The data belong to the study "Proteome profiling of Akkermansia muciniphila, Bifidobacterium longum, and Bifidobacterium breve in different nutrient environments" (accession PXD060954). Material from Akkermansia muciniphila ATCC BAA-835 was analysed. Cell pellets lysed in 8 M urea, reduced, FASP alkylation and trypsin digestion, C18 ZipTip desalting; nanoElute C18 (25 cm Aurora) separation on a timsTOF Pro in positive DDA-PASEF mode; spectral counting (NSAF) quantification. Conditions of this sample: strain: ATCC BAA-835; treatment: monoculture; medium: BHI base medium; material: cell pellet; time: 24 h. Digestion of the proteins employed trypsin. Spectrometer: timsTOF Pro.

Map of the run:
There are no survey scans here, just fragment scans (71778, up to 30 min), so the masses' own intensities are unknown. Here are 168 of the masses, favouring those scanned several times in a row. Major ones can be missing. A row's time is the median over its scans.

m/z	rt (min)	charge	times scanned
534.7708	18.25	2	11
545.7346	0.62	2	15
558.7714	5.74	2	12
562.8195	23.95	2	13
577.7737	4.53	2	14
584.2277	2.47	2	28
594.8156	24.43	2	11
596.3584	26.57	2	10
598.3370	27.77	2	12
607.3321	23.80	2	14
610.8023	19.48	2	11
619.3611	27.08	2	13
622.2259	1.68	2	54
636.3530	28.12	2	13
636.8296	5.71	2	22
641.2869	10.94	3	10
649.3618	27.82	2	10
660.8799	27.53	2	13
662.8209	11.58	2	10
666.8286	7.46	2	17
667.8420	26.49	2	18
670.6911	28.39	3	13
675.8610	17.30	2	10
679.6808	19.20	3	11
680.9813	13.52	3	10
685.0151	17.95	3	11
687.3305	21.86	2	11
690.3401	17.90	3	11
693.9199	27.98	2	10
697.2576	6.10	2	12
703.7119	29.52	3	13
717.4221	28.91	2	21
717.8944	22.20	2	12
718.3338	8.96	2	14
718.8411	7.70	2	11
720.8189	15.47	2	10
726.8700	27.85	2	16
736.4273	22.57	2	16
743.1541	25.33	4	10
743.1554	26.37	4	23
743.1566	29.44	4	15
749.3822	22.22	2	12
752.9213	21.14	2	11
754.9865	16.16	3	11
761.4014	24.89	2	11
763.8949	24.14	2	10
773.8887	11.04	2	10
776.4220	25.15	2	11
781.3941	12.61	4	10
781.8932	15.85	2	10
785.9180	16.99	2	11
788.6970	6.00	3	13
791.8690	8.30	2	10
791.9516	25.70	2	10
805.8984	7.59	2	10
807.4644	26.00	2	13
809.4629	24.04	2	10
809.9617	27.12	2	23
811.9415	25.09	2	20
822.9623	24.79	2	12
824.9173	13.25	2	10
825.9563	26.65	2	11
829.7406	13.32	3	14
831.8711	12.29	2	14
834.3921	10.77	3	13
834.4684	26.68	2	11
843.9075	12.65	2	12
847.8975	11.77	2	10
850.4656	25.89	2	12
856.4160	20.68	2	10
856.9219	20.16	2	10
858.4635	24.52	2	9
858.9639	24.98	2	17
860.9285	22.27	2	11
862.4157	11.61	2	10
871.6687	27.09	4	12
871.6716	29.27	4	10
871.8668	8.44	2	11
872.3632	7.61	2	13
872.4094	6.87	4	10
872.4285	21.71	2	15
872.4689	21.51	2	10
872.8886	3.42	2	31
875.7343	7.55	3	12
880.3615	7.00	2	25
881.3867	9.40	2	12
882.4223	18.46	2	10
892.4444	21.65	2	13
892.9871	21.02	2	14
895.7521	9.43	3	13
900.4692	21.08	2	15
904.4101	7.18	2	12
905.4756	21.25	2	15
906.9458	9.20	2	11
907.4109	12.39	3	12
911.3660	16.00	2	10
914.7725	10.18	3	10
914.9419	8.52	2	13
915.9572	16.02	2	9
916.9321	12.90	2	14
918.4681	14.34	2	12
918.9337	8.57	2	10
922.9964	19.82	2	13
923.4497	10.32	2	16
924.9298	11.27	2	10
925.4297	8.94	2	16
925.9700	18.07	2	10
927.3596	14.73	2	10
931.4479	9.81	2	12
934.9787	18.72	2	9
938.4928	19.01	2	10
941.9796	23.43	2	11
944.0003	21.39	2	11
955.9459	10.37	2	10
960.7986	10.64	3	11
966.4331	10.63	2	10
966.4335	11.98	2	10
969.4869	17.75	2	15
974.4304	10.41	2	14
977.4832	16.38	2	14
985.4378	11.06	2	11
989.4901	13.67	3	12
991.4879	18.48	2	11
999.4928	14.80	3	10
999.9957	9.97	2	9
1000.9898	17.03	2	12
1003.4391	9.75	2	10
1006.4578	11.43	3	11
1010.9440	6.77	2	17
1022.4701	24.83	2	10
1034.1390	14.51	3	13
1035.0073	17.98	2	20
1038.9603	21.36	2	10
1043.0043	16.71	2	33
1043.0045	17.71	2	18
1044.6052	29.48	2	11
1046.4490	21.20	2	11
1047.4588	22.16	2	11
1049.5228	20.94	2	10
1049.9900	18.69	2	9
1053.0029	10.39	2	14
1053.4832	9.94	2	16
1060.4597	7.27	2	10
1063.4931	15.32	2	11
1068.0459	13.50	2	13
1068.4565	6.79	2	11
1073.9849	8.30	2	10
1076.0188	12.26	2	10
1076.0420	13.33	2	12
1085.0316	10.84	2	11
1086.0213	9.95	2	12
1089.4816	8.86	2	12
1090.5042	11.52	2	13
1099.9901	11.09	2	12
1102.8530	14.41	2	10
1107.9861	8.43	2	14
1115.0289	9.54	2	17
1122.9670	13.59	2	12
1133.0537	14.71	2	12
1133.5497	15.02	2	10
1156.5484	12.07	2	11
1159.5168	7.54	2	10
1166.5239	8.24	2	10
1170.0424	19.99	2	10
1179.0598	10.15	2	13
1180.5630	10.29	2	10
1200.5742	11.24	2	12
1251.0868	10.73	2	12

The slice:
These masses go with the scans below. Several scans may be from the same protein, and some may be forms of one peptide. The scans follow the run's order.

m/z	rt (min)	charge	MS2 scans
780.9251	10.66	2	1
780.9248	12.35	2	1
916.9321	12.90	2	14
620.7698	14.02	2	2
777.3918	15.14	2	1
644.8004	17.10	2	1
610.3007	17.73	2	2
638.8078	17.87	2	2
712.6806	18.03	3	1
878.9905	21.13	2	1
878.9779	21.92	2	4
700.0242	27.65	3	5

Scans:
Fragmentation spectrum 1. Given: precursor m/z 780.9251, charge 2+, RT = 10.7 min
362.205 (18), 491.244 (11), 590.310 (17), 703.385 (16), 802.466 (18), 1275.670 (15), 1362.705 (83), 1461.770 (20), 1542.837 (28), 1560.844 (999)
Candidates:
  VVSLKNGVIQTDC[Carbamidomethyl]K (uncertain, 60%)
Protein: Peptidase S1 and S6 chymotrypsin/Hap (Amuc_1791, B2UMQ3), if the peptide is right
Annotated peaks: [(1275.670, "y11"), (1362.705, "y12"), (1461.770, "y13"), (1560.844, "precursor")]

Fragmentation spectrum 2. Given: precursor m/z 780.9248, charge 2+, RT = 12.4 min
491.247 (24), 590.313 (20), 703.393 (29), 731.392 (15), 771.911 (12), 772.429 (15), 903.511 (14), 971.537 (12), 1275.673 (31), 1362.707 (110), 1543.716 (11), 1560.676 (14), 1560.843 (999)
Candidates:
  VVSLKNGVIQTDC[Carbamidomethyl]K (uncertain, 60%)
Protein: Peptidase S1 and S6 chymotrypsin/Hap (Amuc_1791, B2UMQ3), if the peptide is right
Annotated peaks: [(731.392, "y13^2"), (771.911, "precursor-H2O^2"), (1275.673, "y11"), (1362.707, "y12"), (1560.843, "precursor")]

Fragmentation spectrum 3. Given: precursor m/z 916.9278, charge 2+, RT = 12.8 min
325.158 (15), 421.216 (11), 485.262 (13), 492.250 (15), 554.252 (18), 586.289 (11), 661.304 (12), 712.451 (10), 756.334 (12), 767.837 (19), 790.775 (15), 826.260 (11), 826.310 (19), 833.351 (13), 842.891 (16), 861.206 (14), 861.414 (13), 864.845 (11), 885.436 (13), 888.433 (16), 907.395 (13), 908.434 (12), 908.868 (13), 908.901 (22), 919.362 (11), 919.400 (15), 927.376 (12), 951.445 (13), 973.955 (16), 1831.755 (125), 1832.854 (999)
Candidates: unknown

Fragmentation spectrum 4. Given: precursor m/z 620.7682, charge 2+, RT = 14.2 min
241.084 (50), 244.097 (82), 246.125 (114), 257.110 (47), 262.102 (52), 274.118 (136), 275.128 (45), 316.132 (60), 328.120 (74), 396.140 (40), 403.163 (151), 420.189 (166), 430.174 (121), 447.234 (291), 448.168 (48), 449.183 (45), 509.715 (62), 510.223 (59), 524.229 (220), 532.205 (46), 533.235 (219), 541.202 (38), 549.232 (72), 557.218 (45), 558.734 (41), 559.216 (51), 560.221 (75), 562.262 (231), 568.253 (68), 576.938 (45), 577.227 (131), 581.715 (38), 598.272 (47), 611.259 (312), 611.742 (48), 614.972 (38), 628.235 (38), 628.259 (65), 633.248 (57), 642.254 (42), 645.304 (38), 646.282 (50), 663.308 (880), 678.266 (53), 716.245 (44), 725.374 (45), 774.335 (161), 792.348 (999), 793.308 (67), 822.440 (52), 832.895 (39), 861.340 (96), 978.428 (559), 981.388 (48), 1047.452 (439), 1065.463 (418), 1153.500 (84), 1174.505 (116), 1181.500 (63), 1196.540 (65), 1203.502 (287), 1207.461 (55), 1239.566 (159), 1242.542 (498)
Candidates: no confident match

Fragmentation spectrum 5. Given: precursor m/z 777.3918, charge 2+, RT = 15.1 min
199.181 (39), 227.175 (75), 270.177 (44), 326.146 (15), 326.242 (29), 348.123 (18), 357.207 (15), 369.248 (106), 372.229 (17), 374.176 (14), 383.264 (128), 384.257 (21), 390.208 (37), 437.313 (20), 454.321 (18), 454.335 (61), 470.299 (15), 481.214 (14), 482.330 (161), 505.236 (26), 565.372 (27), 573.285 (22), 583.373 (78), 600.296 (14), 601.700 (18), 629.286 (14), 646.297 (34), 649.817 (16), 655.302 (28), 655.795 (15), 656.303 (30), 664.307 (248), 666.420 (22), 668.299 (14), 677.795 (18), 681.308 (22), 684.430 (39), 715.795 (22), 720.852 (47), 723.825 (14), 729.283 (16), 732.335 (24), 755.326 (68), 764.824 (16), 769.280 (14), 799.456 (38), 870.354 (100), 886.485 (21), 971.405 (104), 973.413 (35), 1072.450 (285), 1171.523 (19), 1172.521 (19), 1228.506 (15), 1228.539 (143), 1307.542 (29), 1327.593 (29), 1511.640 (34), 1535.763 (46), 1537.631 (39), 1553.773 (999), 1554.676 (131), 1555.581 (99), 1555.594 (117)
Candidates:
  LIVGVTTDSYDQSR (secure, 99%)
Protein: Cytidyltransferase-related domain protein (Amuc_1747, B2UMK9)
Annotated peaks: [(199.181, "a2"), (227.175, "b2"), (326.242, "b3"), (369.248, "IVGV internal"), (383.264, "b4"), (390.208, "y3"), (454.335, "a5"), (482.330, "b5"), (505.236, "y4"), (565.372, "b6-H2O"), (583.373, "b6"), (655.302, "y12-H2O^2"), (655.795, "y12-NH3^2"), (664.307, "y12^2"), (666.420, "b7-H2O"), (668.299, "y5"), (684.430, "b7"), (720.852, "y13^2"), (755.326, "y6"), (799.456, "b8"), (870.354, "y7"), (886.485, "b9"), (971.405, "y8"), (1072.450, "y9"), (1171.523, "y10"), (1172.521, "y10 M+1"), (1228.539, "y11"), (1327.593, "y12"), (1553.773, "precursor")]

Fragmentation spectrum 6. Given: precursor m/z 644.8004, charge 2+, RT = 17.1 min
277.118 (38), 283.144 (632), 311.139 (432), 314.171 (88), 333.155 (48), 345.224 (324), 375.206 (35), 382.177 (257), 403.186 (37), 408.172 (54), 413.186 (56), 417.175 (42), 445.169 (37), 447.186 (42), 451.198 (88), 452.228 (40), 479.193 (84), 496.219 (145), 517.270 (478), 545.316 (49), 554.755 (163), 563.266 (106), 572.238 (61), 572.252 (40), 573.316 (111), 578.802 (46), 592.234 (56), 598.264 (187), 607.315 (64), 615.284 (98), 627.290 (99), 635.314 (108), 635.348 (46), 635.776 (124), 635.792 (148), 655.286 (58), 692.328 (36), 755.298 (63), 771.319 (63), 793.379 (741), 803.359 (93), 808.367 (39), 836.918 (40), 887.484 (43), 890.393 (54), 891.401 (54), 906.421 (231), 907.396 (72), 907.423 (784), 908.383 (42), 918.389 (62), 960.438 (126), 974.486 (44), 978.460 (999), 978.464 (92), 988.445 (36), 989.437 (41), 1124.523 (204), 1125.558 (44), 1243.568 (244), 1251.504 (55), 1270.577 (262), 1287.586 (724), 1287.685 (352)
Candidates:
  YFANFEGDGLR (secure, 99%)
Protein: Cytidyltransferase-related domain protein (Amuc_1747, B2UMK9)
Annotated peaks: [(277.118, "FE internal"), (283.144, "a2"), (311.139, "b2"), (333.155, "FAN internal"), (345.224, "y3"), (382.177, "b3"), (479.193, "b4-NH3"), (496.219, "b4"), (517.270, "y5"), (554.755, "y10-NH3^2"), (563.266, "y10^2"), (635.792, "precursor-H2O^2"), (755.298, "b6-NH3"), (793.379, "y7"), (890.393, "y8-NH3"), (891.401, "y8-NH3 M+1"), (907.423, "y8"), (960.438, "y9-H2O"), (978.464, "y9")]

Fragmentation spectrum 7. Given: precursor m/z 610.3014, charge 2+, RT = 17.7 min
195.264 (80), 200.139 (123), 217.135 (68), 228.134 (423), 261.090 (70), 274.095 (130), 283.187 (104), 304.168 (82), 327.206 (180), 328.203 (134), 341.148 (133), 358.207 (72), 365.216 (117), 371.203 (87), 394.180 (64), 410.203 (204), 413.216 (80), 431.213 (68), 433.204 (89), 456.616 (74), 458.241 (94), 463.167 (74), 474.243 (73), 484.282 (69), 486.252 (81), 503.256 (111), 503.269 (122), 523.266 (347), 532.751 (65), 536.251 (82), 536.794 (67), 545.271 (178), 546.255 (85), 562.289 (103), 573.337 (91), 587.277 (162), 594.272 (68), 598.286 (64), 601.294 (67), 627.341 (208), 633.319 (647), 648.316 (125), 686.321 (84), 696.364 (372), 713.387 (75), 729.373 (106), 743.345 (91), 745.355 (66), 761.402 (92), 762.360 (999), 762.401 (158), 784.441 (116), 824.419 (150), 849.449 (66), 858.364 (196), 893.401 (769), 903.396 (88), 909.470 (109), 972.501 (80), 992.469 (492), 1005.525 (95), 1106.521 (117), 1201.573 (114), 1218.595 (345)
Candidates:
  LNVMESLEER (secure, 99%)
Protein: Cytidyltransferase-related domain protein (Amuc_1747, B2UMK9)
Annotated peaks: [(200.139, "a2"), (228.134, "b2"), (261.090, "ME internal"), (327.206, "b3"), (433.204, "y3"), (458.241, "b4"), (587.277, "b5"), (601.294, "precursor-H2O^2"), (633.319, "y5"), (762.360, "y6"), (893.401, "y7"), (992.469, "y8"), (1106.521, "y9")]
Further peaks fit a co-eluting peptide: RVDIPDQPFISADVEK (3+, m/z 610.32): b3 371.203, y6 648.316, b6 696.364, y7 761.402, b7 824.419, y9 1005.525

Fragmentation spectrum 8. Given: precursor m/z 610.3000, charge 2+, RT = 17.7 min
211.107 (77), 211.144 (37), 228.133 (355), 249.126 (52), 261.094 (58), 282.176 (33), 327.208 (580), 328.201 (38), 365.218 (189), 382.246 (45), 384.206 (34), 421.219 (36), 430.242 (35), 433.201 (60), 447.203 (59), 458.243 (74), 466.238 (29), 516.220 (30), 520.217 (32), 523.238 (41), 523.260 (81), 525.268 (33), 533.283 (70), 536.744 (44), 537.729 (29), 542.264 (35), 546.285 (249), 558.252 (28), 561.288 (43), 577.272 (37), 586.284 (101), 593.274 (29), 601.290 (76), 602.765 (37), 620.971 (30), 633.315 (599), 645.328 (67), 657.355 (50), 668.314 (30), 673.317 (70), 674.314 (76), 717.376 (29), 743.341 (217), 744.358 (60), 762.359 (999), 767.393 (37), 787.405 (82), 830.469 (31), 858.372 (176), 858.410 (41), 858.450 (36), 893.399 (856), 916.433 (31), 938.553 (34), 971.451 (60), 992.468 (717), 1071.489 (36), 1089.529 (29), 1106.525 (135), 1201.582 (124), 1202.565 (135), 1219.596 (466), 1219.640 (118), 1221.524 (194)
The same precursor as scan 7 and at about the same time. Shared peaks include that scan's b2, b4, y3, y5, y6, y7 and y8.
Candidates:
  LNVMESLEER (secure, 99%)
Protein: Cytidyltransferase-related domain protein (Amuc_1747, B2UMK9)
Annotated peaks: [(211.107, "b2-NH3"), (228.133, "b2"), (433.201, "y3"), (447.203, "y7^2"), (458.243, "b4"), (546.285, "y4"), (601.290, "precursor-H2O^2"), (633.315, "y5"), (674.314, "b6"), (744.358, "y6-H2O"), (762.359, "y6"), (787.405, "b7"), (893.399, "y7"), (916.433, "b8"), (992.468, "y8"), (1219.596, "precursor")]

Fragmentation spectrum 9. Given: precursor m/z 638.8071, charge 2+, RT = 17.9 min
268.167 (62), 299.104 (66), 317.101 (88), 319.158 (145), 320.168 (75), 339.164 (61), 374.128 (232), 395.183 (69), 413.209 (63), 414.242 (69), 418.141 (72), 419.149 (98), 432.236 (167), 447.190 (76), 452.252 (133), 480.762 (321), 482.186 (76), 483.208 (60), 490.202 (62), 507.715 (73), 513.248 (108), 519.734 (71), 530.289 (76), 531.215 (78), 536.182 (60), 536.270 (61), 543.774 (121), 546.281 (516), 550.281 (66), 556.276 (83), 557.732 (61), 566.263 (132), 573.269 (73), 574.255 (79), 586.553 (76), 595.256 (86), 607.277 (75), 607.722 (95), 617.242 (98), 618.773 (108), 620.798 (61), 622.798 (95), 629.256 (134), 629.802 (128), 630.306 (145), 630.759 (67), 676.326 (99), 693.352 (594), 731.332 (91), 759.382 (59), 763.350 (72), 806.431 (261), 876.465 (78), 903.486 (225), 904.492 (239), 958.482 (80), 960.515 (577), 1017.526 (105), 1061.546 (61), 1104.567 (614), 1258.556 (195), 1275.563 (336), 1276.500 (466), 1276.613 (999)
Candidates:
  GDSGGPLFNLDGK (probable, 90%)
Protein: Peptidase S1 and S6 chymotrypsin/Hap (Amuc_1791, B2UMQ3)
Annotated peaks: [(299.104, "b4-H2O"), (317.101, "b4"), (319.158, "y3"), (374.128, "b5"), (414.242, "y4-H2O"), (432.236, "y4"), (452.252, "y8^2"), (480.762, "y9^2"), (543.774, "y11-H2O^2"), (546.281, "y5"), (566.263, "b7-H2O"), (629.802, "precursor-H2O^2"), (630.306, "precursor-NH3^2"), (676.326, "y6-NH3"), (693.352, "y6"), (731.332, "b8"), (806.431, "y7"), (903.486, "y8"), (904.492, "y8 M+1"), (958.482, "b10"), (960.515, "y9"), (1017.526, "y10"), (1104.567, "y11"), (1276.613, "precursor")]

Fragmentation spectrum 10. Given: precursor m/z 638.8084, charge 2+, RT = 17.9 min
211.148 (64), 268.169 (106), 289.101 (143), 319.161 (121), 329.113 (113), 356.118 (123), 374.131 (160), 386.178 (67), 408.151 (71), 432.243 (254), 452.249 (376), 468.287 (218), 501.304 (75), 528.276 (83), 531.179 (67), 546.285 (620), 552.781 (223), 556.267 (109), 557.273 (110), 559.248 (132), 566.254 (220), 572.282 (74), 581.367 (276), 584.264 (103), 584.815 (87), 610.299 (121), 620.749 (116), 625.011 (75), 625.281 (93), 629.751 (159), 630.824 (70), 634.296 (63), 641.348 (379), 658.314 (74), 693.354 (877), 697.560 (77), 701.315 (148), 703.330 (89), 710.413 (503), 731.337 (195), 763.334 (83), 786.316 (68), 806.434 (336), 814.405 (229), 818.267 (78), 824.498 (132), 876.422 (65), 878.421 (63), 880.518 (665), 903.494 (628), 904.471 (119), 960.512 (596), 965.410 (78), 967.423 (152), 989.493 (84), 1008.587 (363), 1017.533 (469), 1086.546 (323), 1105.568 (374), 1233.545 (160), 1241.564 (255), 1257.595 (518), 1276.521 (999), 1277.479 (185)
Same precursor as scan 9 and at about the same time. Shared peaks include that scan's y4, y5, y6, y7, y8, y8^2, y9 and y10.
Candidates:
  GDSGGPLFNLDGK (secure, 99%)
Protein: Peptidase S1 and S6 chymotrypsin/Hap (Amuc_1791, B2UMQ3)
Annotated peaks: [(319.161, "y3"), (356.118, "b5-H2O"), (374.131, "b5"), (432.243, "y4"), (452.249, "y8^2"), (528.276, "y5-H2O"), (546.285, "y5"), (552.781, "y11^2"), (556.267, "a7"), (566.254, "b7-H2O"), (584.264, "b7"), (610.299, "y12^2"), (693.354, "y6"), (731.337, "b8"), (806.434, "y7"), (903.494, "y8"), (960.512, "y9"), (1017.533, "y10"), (1086.546, "y11-H2O")]

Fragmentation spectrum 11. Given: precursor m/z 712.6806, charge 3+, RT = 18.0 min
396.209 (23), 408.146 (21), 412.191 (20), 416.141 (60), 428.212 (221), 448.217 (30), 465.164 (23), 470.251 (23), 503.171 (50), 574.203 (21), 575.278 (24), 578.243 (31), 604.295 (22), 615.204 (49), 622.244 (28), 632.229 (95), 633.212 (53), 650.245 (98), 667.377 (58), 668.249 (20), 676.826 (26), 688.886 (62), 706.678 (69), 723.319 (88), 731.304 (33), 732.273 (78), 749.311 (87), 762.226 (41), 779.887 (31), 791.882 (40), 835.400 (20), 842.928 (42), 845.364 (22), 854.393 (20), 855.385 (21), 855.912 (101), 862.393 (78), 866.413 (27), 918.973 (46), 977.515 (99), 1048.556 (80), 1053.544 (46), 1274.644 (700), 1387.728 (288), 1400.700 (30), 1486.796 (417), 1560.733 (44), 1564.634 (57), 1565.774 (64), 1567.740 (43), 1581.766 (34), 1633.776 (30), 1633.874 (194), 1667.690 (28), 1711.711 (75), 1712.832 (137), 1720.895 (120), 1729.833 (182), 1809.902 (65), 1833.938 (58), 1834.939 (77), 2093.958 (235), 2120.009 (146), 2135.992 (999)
Candidates: no peptide assigned

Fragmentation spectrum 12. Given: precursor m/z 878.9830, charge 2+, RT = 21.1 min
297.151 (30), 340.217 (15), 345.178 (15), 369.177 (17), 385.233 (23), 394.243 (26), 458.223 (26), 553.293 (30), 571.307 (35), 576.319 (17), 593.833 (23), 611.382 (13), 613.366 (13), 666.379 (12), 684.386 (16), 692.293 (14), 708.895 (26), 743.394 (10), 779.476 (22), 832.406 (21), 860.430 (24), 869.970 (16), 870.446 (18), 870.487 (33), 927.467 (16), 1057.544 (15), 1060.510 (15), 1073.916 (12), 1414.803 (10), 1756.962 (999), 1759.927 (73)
Candidates:
  TGLADLIIKEELEGQK (probable, 90%)
Protein: Cytidyltransferase-related domain protein (Amuc_1747, B2UMK9)
Annotated peaks: [(458.223, "b5"), (553.293, "b6-H2O"), (571.307, "b6"), (593.833, "y10^2"), (666.379, "b7-H2O"), (684.386, "b7"), (779.476, "b8-H2O"), (832.406, "y7"), (869.970, "precursor-H2O^2"), (870.487, "precursor-NH3^2"), (1414.803, "y12"), (1756.962, "precursor")]

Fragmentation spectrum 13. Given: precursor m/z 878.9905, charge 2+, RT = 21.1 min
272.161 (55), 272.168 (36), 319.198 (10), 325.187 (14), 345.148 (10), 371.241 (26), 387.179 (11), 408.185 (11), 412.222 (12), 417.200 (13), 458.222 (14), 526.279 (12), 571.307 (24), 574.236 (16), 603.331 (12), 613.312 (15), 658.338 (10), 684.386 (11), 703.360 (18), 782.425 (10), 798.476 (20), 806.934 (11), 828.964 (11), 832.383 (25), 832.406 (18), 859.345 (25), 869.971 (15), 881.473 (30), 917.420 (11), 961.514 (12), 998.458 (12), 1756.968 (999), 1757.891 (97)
The same precursor as scan 12 and at about the same time. Shared peaks include that scan's b5, b6, b7 and y7.
Candidates:
  TGLADLIIKEELEGQK (probable, 90%)
Protein: Cytidyltransferase-related domain protein (Amuc_1747, B2UMK9)
Annotated peaks: [(272.161, "b3"), (325.187, "b4-H2O"), (458.222, "b5"), (571.307, "b6"), (684.386, "b7"), (703.360, "y6"), (832.406, "y7"), (869.971, "precursor-H2O^2"), (1756.968, "precursor")]

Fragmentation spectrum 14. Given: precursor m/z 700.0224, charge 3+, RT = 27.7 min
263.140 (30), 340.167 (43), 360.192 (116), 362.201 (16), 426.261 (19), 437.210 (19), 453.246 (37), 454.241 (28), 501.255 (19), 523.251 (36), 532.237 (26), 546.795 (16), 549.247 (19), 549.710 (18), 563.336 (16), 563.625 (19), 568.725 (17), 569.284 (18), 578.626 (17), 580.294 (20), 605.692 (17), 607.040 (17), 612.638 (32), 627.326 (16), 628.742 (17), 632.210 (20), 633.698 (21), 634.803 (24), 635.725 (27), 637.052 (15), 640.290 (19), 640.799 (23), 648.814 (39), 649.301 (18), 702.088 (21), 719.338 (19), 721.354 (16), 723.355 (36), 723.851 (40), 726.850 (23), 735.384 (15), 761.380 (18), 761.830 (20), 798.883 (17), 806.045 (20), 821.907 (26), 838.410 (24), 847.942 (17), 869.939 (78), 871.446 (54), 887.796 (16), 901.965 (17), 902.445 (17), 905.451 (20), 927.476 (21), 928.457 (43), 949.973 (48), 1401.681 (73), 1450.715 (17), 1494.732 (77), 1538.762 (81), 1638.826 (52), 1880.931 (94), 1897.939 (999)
Candidates: none found

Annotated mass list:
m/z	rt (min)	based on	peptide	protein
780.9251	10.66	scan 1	VVSLKNGVIQTDC[Carbamidomethyl]K (uncertain)	Peptidase S1 and S6 chymotrypsin/Hap (B2UMQ3), if the peptide is right
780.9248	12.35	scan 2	VVSLKNGVIQTDC[Carbamidomethyl]K (uncertain)	Peptidase S1 and S6 chymotrypsin/Hap (B2UMQ3), if the peptide is right
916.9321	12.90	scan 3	unassigned	-
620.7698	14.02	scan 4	unassigned	-
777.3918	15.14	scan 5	LIVGVTTDSYDQSR	Cytidyltransferase-related domain protein (B2UMK9)
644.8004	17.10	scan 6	YFANFEGDGLR	Cytidyltransferase-related domain protein (B2UMK9)
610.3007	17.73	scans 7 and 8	LNVMESLEER	Cytidyltransferase-related domain protein (B2UMK9)
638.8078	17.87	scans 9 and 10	GDSGGPLFNLDGK	Peptidase S1 and S6 chymotrypsin/Hap (B2UMQ3)
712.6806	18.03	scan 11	unassigned	-
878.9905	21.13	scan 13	TGLADLIIKEELEGQK	Cytidyltransferase-related domain protein (B2UMK9)
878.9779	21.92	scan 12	TGLADLIIKEELEGQK	Cytidyltransferase-related domain protein (B2UMK9)
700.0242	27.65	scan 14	unassigned	-

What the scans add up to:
- Scans 5, 6, 7, 8, 12 and 13: 4 peptides of Cytidyltransferase-related domain protein (Amuc_1747, B2UMK9). These scans cover residues 31-44, 47-56, 63-78 and 396-406 of its 451 residues.